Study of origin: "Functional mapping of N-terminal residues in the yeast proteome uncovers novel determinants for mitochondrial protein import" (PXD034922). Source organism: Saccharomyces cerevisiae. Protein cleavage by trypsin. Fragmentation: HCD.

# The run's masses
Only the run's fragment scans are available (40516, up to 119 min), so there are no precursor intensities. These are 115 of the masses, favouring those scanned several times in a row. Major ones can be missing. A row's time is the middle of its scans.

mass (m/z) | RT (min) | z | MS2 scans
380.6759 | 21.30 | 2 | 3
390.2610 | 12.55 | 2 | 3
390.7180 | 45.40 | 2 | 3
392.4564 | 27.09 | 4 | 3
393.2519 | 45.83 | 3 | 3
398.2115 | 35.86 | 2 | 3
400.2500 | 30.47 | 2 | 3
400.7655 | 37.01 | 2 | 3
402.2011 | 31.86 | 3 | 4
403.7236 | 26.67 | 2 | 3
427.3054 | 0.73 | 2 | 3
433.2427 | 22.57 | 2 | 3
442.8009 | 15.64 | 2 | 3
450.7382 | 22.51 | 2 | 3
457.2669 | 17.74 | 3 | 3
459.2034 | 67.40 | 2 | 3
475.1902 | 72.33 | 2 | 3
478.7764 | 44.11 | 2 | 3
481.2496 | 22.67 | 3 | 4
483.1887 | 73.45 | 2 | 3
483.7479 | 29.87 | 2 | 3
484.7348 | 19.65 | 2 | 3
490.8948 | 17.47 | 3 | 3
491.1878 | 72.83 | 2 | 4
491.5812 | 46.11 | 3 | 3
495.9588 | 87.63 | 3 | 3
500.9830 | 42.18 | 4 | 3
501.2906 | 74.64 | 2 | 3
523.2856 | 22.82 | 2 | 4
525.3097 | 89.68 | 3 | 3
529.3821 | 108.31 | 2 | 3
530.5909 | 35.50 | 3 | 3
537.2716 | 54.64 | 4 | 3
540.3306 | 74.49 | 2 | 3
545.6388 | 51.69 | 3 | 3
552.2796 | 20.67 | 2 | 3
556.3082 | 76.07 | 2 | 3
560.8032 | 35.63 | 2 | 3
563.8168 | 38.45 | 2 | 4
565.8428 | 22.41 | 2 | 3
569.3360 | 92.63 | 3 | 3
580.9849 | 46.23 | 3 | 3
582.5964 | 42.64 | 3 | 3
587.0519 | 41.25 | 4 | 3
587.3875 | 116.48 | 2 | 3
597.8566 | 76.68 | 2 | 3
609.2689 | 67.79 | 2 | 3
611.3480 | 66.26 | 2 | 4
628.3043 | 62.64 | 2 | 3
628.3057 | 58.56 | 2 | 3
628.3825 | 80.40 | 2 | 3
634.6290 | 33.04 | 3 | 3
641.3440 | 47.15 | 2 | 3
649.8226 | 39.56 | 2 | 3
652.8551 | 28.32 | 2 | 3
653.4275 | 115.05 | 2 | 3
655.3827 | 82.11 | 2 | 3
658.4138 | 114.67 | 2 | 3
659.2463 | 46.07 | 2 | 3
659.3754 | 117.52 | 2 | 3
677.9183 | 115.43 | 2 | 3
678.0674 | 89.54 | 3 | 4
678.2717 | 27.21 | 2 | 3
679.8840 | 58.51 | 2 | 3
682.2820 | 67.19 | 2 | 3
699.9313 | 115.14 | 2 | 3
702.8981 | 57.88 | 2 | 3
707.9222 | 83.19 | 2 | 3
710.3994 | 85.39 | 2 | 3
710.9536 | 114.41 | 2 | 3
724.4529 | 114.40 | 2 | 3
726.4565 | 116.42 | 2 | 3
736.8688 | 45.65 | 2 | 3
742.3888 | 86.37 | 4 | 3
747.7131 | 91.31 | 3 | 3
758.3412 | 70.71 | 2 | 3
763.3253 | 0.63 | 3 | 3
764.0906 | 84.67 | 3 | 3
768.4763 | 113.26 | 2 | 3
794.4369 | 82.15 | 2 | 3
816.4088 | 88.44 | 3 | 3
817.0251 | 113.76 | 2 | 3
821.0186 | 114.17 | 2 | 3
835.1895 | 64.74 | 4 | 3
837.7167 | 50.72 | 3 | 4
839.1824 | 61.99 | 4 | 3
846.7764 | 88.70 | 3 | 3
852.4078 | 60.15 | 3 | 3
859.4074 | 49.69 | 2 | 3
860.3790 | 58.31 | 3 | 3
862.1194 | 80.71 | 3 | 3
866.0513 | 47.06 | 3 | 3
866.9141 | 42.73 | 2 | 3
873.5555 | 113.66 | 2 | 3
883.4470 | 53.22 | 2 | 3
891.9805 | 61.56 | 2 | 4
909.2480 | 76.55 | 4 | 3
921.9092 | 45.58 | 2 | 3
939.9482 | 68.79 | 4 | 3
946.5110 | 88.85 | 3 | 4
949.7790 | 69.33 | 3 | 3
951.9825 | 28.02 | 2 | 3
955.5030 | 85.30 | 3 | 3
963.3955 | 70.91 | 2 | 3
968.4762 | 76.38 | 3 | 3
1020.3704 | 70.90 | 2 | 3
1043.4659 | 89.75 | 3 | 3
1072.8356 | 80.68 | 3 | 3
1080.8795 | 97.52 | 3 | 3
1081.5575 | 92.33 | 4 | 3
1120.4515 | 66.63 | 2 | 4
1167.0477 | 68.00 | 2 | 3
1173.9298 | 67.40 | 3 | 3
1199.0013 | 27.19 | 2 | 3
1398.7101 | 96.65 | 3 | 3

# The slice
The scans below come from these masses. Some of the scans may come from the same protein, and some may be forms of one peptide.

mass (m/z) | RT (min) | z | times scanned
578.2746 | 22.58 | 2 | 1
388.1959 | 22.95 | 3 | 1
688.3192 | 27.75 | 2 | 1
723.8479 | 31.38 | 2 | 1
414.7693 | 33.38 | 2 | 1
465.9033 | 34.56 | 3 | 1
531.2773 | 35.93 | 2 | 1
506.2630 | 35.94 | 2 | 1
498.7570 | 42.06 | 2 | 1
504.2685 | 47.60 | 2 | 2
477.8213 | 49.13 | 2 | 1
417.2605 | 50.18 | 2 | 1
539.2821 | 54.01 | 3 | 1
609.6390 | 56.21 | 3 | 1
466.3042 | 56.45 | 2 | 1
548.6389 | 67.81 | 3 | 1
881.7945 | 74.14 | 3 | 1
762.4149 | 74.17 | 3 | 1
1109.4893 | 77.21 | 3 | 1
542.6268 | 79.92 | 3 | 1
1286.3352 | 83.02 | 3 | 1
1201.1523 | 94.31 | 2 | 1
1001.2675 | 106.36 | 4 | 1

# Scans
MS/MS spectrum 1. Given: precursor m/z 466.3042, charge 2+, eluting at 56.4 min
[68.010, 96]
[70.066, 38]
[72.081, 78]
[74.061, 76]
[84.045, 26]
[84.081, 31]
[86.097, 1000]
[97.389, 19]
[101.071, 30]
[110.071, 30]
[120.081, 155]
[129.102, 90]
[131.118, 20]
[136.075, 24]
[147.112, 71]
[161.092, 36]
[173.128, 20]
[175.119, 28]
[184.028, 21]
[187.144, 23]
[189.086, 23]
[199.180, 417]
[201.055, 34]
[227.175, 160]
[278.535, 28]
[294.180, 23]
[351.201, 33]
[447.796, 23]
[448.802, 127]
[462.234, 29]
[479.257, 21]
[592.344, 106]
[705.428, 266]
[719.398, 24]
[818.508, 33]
Suggested sequence: LLILQGFK (99%)
From: General negative regulator of transcription subunit 1 (CDC39, P25655)
Marked peaks:
m/z 84.045: immonium Q-NH3
m/z 84.081: immonium K-NH3
m/z 86.097: immonium L/I
m/z 101.071: immonium Q
m/z 120.081: immonium F
m/z 129.102: y1-H2O
m/z 147.112: y1
m/z 199.180: a2
m/z 227.175: b2
m/z 294.180: y2
m/z 351.201: y3
m/z 462.234: y4-NH3
m/z 479.257: y4
m/z 592.344: y5
m/z 705.428: y6
m/z 818.508: y7

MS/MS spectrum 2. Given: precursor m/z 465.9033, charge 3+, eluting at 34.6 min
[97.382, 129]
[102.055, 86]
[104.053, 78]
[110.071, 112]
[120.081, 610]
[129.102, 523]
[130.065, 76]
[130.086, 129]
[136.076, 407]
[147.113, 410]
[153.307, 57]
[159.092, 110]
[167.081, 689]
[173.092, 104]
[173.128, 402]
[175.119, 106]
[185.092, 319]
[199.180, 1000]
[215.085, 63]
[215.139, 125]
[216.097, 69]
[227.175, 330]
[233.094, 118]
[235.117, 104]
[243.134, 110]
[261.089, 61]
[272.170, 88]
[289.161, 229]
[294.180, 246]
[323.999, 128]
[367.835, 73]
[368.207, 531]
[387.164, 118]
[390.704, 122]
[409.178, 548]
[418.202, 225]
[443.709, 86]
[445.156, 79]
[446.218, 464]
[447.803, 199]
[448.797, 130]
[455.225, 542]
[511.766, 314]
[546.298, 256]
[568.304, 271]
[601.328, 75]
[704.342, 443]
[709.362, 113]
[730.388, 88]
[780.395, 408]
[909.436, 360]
Suggested sequence: EMLIEAYKENR (99%)
From: General negative regulator of transcription subunit 1 (CDC39, P25655)
Marked peaks:
m/z 102.055: a1
m/z 104.053: immonium M
m/z 136.076: immonium Y
m/z 175.119: y1
m/z 233.094: a2
m/z 261.089: b2
m/z 289.161: y2
m/z 390.704: y6 2+
m/z 418.202: y3
m/z 446.218: y7-H2O 2+
m/z 455.225: y7 2+
m/z 511.766: y8 2+
m/z 546.298: y4
m/z 568.304: y9 2+
m/z 709.362: y5
m/z 780.395: y6
m/z 909.436: y7

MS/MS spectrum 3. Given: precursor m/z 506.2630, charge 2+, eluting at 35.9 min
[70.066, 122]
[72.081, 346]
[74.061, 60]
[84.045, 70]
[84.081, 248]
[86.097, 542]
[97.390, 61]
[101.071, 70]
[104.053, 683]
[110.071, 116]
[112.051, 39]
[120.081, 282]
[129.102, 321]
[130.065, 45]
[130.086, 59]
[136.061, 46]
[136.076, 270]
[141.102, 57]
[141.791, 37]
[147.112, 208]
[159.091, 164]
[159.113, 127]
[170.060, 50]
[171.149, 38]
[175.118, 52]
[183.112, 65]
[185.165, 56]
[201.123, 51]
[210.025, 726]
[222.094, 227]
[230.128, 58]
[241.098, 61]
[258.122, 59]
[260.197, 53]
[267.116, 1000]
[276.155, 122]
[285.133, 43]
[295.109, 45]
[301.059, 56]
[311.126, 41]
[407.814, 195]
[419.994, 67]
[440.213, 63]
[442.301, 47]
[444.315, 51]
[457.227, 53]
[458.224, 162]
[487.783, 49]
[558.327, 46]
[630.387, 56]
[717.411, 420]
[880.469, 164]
Suggested sequence: MYSGELAIK (99%)
From: General negative regulator of transcription subunit 1 (CDC39, P25655)
Marked peaks:
m/z 84.045: immonium E-H2O
m/z 84.081: immonium K-NH3
m/z 86.097: immonium L/I
m/z 104.053: immonium M
m/z 129.102: y1-H2O
m/z 130.086: y1-NH3
m/z 136.076: immonium Y
m/z 147.112: y1
m/z 260.197: y2
m/z 267.116: a2
m/z 295.109: b2
m/z 444.315: y4
m/z 630.387: y6
m/z 717.411: y7
m/z 880.469: y8

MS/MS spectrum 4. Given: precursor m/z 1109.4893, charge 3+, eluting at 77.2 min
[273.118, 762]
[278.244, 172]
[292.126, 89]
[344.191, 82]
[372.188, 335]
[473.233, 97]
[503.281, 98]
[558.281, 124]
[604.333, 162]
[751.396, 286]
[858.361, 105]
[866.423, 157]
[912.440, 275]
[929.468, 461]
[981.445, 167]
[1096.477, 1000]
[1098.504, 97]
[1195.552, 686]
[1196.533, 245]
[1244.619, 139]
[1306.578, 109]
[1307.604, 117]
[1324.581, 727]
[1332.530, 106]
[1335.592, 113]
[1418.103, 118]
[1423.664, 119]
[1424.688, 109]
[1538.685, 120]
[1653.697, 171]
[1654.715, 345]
Suggested sequence: SNAVTQTNIWEENWDDVEVDDDFTNELK (99%)
From: 26S proteasome complex subunit SEM1 (SEM1, O94742)
Marked peaks:
m/z 273.118: b3
m/z 344.191: a4
m/z 372.188: b4
m/z 473.233: b5
m/z 503.281: y4
m/z 604.333: y5
m/z 751.396: y6
m/z 866.423: y7
m/z 912.440: b9-NH3
m/z 929.468: b9
m/z 981.445: y8
m/z 1096.477: y9
m/z 1098.504: b10-NH3
m/z 1195.552: y10
m/z 1306.578: y11-H2O
m/z 1324.581: y11
m/z 1423.664: y12
m/z 1538.685: y13
m/z 1653.697: y14

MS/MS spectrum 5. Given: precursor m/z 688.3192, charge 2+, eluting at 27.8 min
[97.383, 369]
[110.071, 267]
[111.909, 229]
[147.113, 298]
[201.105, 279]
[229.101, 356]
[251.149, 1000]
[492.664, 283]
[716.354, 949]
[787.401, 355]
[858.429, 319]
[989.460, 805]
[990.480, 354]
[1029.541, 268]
Suggested sequence: GTPMMAAPAEANSK (90%)
From: DNA repair and recombination protein RAD52 (RAD52, P06778)
Marked peaks:
m/z 147.113: y1
m/z 201.105: int. PM-CO
m/z 229.101: int. PM
m/z 716.354: y7
m/z 787.401: y8
m/z 858.429: y9
m/z 989.460: y10

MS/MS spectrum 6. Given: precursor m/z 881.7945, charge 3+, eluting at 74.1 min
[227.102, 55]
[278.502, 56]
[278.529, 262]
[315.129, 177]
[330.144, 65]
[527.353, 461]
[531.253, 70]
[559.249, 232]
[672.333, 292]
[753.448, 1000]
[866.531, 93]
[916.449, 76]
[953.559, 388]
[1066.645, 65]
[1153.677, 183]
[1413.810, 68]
Suggested sequence: ADQPFITQNTNPYSLSLPEPLGLK (90%)
From: General negative regulator of transcription subunit 1 (CDC39, P25655)
Marked peaks:
m/z 227.102: int. PE
m/z 315.129: b3
m/z 527.353: y5
m/z 531.253: a5
m/z 559.249: b5
m/z 672.333: b6
m/z 753.448: y7
m/z 866.531: y8
m/z 953.559: y9
m/z 1066.645: y10
m/z 1153.677: y11

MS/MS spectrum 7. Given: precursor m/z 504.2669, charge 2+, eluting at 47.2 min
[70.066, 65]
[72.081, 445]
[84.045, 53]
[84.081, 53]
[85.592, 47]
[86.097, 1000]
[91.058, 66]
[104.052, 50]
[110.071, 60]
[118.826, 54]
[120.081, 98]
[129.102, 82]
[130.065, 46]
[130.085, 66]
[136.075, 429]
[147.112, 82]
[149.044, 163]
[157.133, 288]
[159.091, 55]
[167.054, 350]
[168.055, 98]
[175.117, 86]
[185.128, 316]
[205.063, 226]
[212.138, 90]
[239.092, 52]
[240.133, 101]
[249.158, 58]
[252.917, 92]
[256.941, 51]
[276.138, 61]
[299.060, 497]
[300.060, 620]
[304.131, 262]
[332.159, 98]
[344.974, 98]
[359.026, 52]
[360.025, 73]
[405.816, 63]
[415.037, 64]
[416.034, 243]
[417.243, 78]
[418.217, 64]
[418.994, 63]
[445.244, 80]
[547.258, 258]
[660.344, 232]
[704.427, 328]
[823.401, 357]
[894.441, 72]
Suggested sequence: IAYIEGWR (99%)
From: DNA repair and recombination protein RAD52 (RAD52, P06778)
Marked peaks:
m/z 84.045: immonium E-H2O
m/z 86.097: immonium L/I
m/z 136.075: immonium Y
m/z 157.133: a2
m/z 159.091: immonium W
m/z 175.117: y1
m/z 185.128: b2
m/z 418.217: y3
m/z 547.258: y4
m/z 660.344: y5
m/z 823.401: y6
m/z 894.441: y7

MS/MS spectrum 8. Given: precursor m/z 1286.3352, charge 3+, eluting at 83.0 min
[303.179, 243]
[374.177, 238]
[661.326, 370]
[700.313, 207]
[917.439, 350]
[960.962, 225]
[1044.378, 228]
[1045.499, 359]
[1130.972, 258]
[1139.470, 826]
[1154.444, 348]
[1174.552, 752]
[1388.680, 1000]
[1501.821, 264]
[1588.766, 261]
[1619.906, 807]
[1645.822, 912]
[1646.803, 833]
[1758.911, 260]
Suggested sequence: SLKPSNFINTPEVIETLSGALGSITLEQQQTEQQR (90%)
From: General negative regulator of transcription subunit 1 (CDC39, P25655)
Marked peaks:
m/z 303.179: y2
m/z 661.326: y5
m/z 917.439: y7
m/z 1045.499: y8
m/z 1174.552: y9
m/z 1388.680: y11
m/z 1588.766: y13
m/z 1645.822: y14
m/z 1758.911: y15

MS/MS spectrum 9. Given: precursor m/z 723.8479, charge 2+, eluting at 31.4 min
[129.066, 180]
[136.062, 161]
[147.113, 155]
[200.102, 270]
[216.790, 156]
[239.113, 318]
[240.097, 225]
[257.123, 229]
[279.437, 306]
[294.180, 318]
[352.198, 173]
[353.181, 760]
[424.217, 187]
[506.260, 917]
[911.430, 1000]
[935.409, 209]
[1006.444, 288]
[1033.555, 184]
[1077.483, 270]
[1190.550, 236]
Suggested sequence: QQIAAADQDPDFK (99%)
From: E3 ubiquitin-protein ligase BRE1 (BRE1, Q07457)
Marked peaks:
m/z 147.113: y1
m/z 239.113: b2-H2O
m/z 240.097: b2-NH3
m/z 257.123: b2
m/z 294.180: y2
m/z 352.198: b3-H2O
m/z 353.181: b3-NH3
m/z 424.217: b4-NH3
m/z 506.260: y4
m/z 935.409: y8
m/z 1006.444: y9
m/z 1077.483: y10

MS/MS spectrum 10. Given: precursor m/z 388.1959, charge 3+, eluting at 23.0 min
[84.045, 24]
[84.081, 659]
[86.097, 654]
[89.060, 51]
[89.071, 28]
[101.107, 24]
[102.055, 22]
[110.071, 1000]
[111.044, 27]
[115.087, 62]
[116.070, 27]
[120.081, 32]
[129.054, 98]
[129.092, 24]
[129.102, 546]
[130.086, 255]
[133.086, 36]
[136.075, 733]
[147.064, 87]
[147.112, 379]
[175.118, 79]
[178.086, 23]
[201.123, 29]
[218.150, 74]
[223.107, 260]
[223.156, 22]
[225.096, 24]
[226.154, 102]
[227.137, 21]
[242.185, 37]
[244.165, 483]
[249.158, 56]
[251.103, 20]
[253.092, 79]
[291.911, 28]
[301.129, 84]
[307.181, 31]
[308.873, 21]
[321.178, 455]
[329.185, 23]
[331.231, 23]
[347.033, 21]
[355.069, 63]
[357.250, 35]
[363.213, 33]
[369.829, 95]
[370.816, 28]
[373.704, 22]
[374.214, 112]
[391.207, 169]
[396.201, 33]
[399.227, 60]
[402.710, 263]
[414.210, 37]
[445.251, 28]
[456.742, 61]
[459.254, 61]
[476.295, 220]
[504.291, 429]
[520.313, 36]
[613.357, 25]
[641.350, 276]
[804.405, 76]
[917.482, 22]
Suggested sequence: SYDHESLLAK (65%); or something unlisted (35%)
From: E3 ubiquitin-protein ligase BRE1 (BRE1, Q07457), if the peptide is right
Marked peaks:
m/z 84.045: immonium E-H2O
m/z 84.081: immonium K-NH3
m/z 86.097: immonium L/I
m/z 101.107: immonium K
m/z 102.055: immonium E
m/z 110.071: immonium H
m/z 129.102: y1-H2O
m/z 130.086: y1-NH3
m/z 136.075: immonium Y
m/z 147.112: y1
m/z 201.123: y2-NH3
m/z 218.150: y2
m/z 223.107: a2
m/z 251.103: b2
m/z 331.231: y3
m/z 399.227: y7 2+
m/z 456.742: y8 2+

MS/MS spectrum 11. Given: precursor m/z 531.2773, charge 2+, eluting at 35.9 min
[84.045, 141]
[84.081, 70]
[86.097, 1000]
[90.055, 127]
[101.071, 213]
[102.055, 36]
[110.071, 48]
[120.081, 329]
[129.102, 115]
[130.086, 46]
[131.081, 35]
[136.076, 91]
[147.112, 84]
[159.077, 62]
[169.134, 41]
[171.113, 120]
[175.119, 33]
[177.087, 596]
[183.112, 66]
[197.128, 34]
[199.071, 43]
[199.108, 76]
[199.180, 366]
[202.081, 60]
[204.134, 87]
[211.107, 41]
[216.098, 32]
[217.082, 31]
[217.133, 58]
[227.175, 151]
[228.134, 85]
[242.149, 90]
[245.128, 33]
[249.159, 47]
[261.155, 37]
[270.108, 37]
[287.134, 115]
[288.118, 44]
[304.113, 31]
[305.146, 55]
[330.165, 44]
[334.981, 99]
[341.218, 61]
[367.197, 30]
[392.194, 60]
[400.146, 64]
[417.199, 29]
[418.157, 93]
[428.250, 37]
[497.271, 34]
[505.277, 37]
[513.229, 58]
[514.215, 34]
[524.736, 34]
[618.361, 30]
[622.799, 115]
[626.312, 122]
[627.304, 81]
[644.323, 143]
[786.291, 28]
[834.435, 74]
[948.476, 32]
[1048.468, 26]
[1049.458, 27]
Suggested sequence: IINSSEIQSA (99%)
From: Large ribosomal subunit protein uL4A (RPL4A, P10664) (or a close relative)
Marked peaks:
m/z 84.045: immonium E-H2O
m/z 86.097: immonium L/I
m/z 90.055: y1
m/z 101.071: immonium Q
m/z 102.055: immonium E
m/z 159.077: y2-H2O
m/z 177.087: y2
m/z 199.071: int. SE-H2O
m/z 199.180: a2
m/z 202.081: int. NS
m/z 216.098: int. QS
m/z 217.082: int. SE
m/z 227.175: b2
m/z 228.134: int. IN
m/z 242.149: int. IQ
m/z 287.134: y3-H2O
m/z 288.118: y3-NH3
m/z 304.113: int. SSE
m/z 305.146: y3
m/z 330.165: int. SEI
m/z 341.218: b3
m/z 417.199: int. SSEI
m/z 418.157: int. NSSE
m/z 428.250: b4
m/z 497.271: b5-H2O
m/z 626.312: b6-H2O
m/z 627.304: b6-NH3
m/z 644.323: b6

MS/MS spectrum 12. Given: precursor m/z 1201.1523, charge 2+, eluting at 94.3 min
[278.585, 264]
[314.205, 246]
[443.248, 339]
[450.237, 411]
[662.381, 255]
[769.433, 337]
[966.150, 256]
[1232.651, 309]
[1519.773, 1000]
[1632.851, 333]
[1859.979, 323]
Suggested sequence: SLLEVNLIDATELDNVLVTAMK (90%)
From: General negative regulator of transcription subunit 1 (CDC39, P25655)
Marked peaks:
m/z 314.205: b3
m/z 443.248: b4
m/z 450.237: y4
m/z 662.381: y6
m/z 769.433: b7
m/z 1232.651: y11
m/z 1519.773: y14
m/z 1632.851: y15
m/z 1859.979: y17

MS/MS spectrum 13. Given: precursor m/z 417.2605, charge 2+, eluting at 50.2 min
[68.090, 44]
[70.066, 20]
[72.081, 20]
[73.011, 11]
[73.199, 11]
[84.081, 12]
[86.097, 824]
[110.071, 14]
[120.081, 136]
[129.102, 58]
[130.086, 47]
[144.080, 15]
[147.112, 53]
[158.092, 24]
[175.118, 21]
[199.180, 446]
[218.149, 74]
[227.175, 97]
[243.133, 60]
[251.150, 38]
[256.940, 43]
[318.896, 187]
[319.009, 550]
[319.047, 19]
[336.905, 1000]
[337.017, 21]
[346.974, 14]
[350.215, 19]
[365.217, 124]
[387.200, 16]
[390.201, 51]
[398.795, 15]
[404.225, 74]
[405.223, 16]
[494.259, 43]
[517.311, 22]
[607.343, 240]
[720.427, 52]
Suggested sequence: LLLEFAK (99%)
From: General negative regulator of transcription subunit 1 (CDC39, P25655)
Marked peaks:
m/z 84.081: immonium K-NH3
m/z 86.097: immonium L/I
m/z 120.081: immonium F
m/z 129.102: y1-H2O
m/z 130.086: y1-NH3
m/z 147.112: y1
m/z 199.180: a2
m/z 218.149: y2
m/z 227.175: b2
m/z 243.133: int. LE
m/z 365.217: y3
m/z 390.201: int. LEF
m/z 494.259: y4
m/z 607.343: y5
m/z 720.427: y6

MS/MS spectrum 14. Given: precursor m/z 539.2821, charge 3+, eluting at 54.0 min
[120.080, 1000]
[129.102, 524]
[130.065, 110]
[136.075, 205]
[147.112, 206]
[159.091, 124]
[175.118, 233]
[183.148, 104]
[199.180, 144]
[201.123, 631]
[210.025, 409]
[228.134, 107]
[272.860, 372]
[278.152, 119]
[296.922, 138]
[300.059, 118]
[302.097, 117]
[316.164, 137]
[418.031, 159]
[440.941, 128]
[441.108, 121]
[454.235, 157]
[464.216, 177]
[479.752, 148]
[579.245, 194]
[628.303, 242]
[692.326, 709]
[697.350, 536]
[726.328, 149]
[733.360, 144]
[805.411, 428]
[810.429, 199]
Suggested sequence: DIKPENILLDGEMK picked at isotope +1 (90%)
From: Serine/threonine-protein kinase PKH2 (PKH2, Q12236)
Marked peaks:
m/z 129.102: y1-H2O
m/z 147.112: y1
m/z 201.123: a2
m/z 278.152: y2
m/z 302.097: int. DGE
m/z 464.216: y4
m/z 579.245: y5
m/z 692.326: y6
m/z 697.350: b6
m/z 805.411: y7
m/z 810.429: b7

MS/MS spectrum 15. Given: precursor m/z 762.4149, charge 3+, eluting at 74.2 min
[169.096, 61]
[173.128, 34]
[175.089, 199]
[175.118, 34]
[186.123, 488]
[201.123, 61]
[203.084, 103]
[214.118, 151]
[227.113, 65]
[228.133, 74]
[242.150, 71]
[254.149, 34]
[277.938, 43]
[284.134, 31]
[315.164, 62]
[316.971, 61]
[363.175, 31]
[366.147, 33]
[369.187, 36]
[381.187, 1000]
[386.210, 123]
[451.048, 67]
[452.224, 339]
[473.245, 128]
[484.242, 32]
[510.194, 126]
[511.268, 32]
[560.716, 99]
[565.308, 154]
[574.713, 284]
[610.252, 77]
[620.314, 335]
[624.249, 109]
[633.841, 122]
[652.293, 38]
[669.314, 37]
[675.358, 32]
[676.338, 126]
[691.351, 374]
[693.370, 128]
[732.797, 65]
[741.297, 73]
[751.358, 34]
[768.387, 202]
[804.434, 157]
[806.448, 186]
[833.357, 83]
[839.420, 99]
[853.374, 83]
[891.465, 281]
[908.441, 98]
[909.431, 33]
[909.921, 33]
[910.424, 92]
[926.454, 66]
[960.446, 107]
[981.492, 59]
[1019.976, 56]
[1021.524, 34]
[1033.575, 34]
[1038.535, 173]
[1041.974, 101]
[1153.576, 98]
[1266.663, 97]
Suggested sequence: NVPGVETANVASLNLLQLAPGAH (99%)
From: Large ribosomal subunit protein uL4A (RPL4A, P10664) (or a close relative)
Marked peaks:
m/z 186.123: a2
m/z 214.118: b2
m/z 227.113: y2
m/z 254.149: int. VPG
m/z 284.134: y3
m/z 315.164: int. SLN
m/z 363.175: y4-H2O
m/z 381.187: y4
m/z 452.224: y5
m/z 484.242: int. PGVET
m/z 565.308: y6
m/z 676.338: y7-NH3
m/z 693.370: y7
m/z 751.358: b8-NH3
m/z 768.387: b8
m/z 806.448: y8
m/z 981.492: b10
m/z 1033.575: y10

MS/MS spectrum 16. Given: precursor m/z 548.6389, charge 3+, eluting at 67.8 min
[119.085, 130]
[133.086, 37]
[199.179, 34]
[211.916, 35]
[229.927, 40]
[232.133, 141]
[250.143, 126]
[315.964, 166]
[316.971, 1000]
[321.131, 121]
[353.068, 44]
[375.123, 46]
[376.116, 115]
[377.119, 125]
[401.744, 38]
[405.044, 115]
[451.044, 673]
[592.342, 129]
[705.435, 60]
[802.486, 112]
Suggested sequence: IIINSDDAPIANFLK (60%); or something unlisted (40%)
From: General negative regulator of transcription subunit 1 (CDC39, P25655), if the peptide is right
Marked peaks:
m/z 199.179: a2
m/z 401.744: y7 2+
m/z 592.342: y5
m/z 705.435: y6
m/z 802.486: y7

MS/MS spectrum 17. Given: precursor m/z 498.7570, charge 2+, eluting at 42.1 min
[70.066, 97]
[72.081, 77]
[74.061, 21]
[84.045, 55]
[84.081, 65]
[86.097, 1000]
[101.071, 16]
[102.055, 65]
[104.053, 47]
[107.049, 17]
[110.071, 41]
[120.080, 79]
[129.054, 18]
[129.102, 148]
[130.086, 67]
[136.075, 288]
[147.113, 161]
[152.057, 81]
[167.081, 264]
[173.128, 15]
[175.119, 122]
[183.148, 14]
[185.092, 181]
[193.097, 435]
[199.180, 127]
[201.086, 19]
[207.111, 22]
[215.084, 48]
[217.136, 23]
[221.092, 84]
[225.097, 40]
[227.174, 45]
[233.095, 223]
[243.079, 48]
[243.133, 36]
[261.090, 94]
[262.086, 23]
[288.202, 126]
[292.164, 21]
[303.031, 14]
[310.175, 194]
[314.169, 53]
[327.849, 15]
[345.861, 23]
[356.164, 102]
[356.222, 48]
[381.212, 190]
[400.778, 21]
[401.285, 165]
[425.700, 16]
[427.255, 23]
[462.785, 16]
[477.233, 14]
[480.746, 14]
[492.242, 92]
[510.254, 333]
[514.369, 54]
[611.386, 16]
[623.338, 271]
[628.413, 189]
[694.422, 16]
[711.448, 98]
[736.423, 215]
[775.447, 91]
Compared with scan 2, the neutral mass is about 399.19 Da lighter. Shared peaks include that scan's b2. Moved by the same mass: scan 2's y4 to 147.113 (y1 here), y5 to 310.175 (y2 here), y6 to 381.212 (y3 here), y7 to 510.254 (y4 here).
Suggested sequence: EMLIEAYK (99%)
From: General negative regulator of transcription subunit 1 (CDC39, P25655)
Marked peaks:
m/z 84.045: immonium E-H2O
m/z 84.081: immonium K-NH3
m/z 86.097: immonium L/I
m/z 102.055: a1
m/z 104.053: immonium M
m/z 129.102: y1-H2O
m/z 130.086: y1-NH3
m/z 136.075: immonium Y
m/z 147.113: y1
m/z 199.180: int. LI-CO
m/z 201.086: int. EA
m/z 227.174: int. LI
m/z 233.095: a2
m/z 243.079: b2-H2O
m/z 243.133: int. IE
m/z 261.090: b2
m/z 292.164: y2-H2O
m/z 310.175: y2
m/z 314.169: int. IEA
m/z 356.164: b3-H2O
m/z 381.212: y3
m/z 427.255: int. LIEA
m/z 477.233: int. IEAY
m/z 492.242: y4-H2O
m/z 510.254: y4
m/z 623.338: y5
m/z 736.423: y6

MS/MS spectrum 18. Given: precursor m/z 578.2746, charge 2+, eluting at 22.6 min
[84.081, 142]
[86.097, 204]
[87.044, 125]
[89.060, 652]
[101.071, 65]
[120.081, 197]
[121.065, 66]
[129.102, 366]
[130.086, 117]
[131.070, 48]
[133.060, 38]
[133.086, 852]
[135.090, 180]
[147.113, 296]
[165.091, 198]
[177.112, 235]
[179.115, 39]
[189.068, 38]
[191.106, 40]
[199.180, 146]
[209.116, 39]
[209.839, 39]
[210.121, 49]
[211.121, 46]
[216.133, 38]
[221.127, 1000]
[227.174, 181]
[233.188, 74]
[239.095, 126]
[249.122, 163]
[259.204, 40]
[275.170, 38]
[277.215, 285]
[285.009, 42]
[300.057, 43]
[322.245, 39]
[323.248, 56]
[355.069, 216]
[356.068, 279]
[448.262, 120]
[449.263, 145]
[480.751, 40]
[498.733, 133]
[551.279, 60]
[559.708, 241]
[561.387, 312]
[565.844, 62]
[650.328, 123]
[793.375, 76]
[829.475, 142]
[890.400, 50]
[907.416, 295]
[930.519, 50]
Suggested sequence: TFNNQEFQK (99%)
From: General negative regulator of transcription subunit 1 (CDC39, P25655)
Marked peaks:
m/z 84.081: immonium K-NH3
m/z 101.071: immonium Q
m/z 120.081: immonium F
m/z 129.102: y1-H2O
m/z 130.086: y1-NH3
m/z 147.113: y1
m/z 221.127: a2
m/z 249.122: b2
m/z 275.170: y2
m/z 551.279: y4
m/z 793.375: y6
m/z 890.400: y7-NH3
m/z 907.416: y7

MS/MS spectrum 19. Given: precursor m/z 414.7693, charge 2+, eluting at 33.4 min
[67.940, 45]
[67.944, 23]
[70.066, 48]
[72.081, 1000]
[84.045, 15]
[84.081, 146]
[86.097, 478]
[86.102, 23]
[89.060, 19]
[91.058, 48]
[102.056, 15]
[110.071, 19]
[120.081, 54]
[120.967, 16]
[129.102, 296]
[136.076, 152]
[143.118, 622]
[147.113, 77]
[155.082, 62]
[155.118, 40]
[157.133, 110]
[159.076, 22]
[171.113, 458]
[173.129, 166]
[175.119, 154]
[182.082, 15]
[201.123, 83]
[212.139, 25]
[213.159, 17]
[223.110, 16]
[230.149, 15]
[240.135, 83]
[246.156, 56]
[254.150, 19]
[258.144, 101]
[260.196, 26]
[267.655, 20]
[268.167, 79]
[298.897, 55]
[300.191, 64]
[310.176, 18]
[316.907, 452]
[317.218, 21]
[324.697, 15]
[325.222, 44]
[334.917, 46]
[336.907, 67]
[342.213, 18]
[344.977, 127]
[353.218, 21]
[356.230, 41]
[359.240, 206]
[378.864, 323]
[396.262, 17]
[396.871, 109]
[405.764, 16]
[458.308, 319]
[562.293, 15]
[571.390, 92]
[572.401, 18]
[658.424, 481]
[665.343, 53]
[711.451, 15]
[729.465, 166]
Suggested sequence: VASLVLAR (99%)
From: Large ribosomal subunit protein uL4A (RPL4A, P10664) (or a close relative)
Marked peaks:
m/z 72.081: immonium V
m/z 86.097: immonium L/I
m/z 143.118: a2
m/z 159.076: int. AS
m/z 171.113: b2
m/z 173.129: int. SL-CO
m/z 175.119: y1
m/z 201.123: int. SL
m/z 213.159: int. LV
m/z 230.149: a3
m/z 240.135: b3-H2O
m/z 246.156: y2
m/z 258.144: b3
m/z 300.191: int. SLV
m/z 342.213: y3-NH3
m/z 353.218: b4-H2O
m/z 356.230: y7-H2O 2+
m/z 359.240: y3
m/z 405.764: prec-H2O 2+
m/z 458.308: y4
m/z 571.390: y5
m/z 658.424: y6
m/z 711.451: y7-H2O
m/z 729.465: y7

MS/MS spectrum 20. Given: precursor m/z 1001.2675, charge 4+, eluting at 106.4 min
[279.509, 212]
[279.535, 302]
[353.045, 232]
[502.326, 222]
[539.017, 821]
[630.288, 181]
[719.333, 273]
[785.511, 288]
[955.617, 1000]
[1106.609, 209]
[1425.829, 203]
Suggested sequence: STMQSLAPNLMSLSSSPAEELDTAINENIGIALVLIEK picked at isotope +2 (40%); or STMQSLAPN(deam)LMSLSSSPAEELDTAINENIGIALVLIEK picked at isotope +1 (20%); or something unlisted (40%)
From: General negative regulator of transcription subunit 1 (CDC39, P25655), if the peptide is right
Marked peaks (first sequence):
m/z 502.326: y4
m/z 630.288: b6-H2O
m/z 719.333: b7
m/z 785.511: y7
m/z 955.617: y9
m/z 1425.829: y13

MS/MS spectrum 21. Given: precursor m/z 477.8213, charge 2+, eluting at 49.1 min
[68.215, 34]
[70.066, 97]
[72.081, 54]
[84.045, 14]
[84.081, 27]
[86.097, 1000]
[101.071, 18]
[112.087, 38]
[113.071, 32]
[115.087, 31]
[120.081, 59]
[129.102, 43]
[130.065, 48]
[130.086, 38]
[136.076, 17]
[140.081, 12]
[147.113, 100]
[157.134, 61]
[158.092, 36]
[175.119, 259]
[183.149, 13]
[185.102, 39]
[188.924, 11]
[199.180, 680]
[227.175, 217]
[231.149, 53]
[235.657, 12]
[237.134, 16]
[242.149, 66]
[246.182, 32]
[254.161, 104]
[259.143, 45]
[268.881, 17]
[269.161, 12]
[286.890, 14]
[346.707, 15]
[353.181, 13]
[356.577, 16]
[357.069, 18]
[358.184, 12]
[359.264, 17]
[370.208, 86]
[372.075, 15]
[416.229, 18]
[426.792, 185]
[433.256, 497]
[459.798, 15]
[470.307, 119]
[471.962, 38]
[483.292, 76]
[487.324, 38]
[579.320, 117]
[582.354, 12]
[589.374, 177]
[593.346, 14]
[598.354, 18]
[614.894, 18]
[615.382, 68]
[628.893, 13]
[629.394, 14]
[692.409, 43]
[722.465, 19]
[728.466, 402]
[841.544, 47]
Suggested sequence: LILQQLVK (99%)
From: General negative regulator of transcription subunit 1 (CDC39, P25655)
Marked peaks:
m/z 72.081: immonium V
m/z 84.045: immonium Q-NH3
m/z 84.081: immonium K-NH3
m/z 86.097: immonium L/I
m/z 101.071: immonium Q
m/z 129.102: y1-H2O
m/z 130.086: y1-NH3
m/z 147.113: y1
m/z 199.180: a2
m/z 227.175: b2
m/z 242.149: int. LQ
m/z 246.182: y2
m/z 359.264: y3
m/z 370.208: int. LQQ
m/z 483.292: int. ILQQ
m/z 487.324: y4
m/z 598.354: y5-NH3
m/z 615.382: y5
m/z 728.466: y6
m/z 841.544: y7

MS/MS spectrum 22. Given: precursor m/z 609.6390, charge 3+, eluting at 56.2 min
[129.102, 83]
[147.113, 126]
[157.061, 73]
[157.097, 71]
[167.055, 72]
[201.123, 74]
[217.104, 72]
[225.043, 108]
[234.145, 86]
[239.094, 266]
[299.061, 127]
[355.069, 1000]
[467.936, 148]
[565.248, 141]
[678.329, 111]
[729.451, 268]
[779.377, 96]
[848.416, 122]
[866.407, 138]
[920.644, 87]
Suggested sequence: SPSSFKDVISTITDDSK (90%)
From: General negative regulator of transcription subunit 1 (CDC39, P25655)
Marked peaks:
m/z 129.102: y1-H2O
m/z 147.113: y1
m/z 157.097: a2
m/z 234.145: y2
m/z 565.248: y5
m/z 678.329: y6
m/z 779.377: y7
m/z 848.416: b8
m/z 866.407: y8

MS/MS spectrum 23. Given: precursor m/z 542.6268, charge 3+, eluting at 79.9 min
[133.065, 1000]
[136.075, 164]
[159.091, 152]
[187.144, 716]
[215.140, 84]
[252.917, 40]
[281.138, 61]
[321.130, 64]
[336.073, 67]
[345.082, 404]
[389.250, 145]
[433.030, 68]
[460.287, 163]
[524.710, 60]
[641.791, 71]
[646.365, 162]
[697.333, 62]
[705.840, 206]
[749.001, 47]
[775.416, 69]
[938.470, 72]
Suggested sequence: LFSNILYEWATIR (90%)
From: General negative regulator of transcription subunit 1 (CDC39, P25655)
Marked peaks:
m/z 136.075: immonium Y
m/z 159.091: immonium W
m/z 389.250: y3
m/z 460.287: y4
m/z 646.365: y5
m/z 775.416: y6
m/z 938.470: y7

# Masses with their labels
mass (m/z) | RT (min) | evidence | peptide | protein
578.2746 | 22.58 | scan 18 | TFNNQEFQK | CDC39
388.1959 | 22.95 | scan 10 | SYDHESLLAK (uncertain) | BRE1, if the peptide is right
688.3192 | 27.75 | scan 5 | GTPMMAAPAEANSK | RAD52
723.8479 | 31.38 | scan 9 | QQIAAADQDPDFK | BRE1
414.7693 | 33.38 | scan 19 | VASLVLAR | RPL4A (or a close relative)
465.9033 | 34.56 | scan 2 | EMLIEAYKENR | CDC39
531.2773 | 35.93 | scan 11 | IINSSEIQSA | RPL4A (or a close relative)
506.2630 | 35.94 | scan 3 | MYSGELAIK | CDC39
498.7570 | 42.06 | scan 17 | EMLIEAYK | CDC39
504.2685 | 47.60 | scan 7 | IAYIEGWR | RAD52
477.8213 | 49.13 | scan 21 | LILQQLVK | CDC39
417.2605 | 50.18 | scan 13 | LLLEFAK | CDC39
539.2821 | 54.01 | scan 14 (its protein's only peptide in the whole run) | DIKPENILLDGEMK picked at isotope +1 | PKH2 (rests on one peptide)
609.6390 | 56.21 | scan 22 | SPSSFKDVISTITDDSK | CDC39
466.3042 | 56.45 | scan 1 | LLILQGFK | CDC39
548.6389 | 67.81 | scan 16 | IIINSDDAPIANFLK (uncertain) | CDC39, if the peptide is right
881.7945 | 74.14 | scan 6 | ADQPFITQNTNPYSLSLPEPLGLK | CDC39
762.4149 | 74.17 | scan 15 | NVPGVETANVASLNLLQLAPGAH | RPL4A (or a close relative)
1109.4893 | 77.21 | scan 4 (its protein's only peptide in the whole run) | SNAVTQTNIWEENWDDVEVDDDFTNELK | SEM1 (rests on one peptide)
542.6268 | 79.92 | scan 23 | LFSNILYEWATIR | CDC39
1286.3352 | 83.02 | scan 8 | SLKPSNFINTPEVIETLSGALGSITLEQQQTEQQR | CDC39
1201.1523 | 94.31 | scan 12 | SLLEVNLIDATELDNVLVTAMK | CDC39
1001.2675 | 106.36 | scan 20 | STMQSLAPNLMSLSSSPAEELDTAINENIGIALVLIEK picked at isotope +2 (only a guess) | CDC39, if the peptide is right

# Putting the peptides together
- Scans 1, 2, 3, 6, 8, 12, 13, 17, 18, 21, 22 and 23: 12 peptides of General negative regulator of transcription subunit 1 (CDC39, P25655). These scans cover residues 93-99, 116-124, 423-439, 608-616, 907-917, 982-1016, 1232-1255, 1479-1500, 1650-1657, 1695-1707 and 2073-2080 of its 2108 residues. Scans 16 and 20 may belong here too.
- Scans 5 and 7: 2 peptides of DNA repair and recombination protein RAD52 (RAD52, P06778). These scans cover residues 45-52 and 228-241 of its 471 residues.
- Scans 11, 15 and 19: 3 peptides of Large ribosomal subunit protein uL4A (RPL4A, P10664). These scans cover residues 131-138, 221-243 and 289-298 of its 362 residues. Each could also come from a close relative.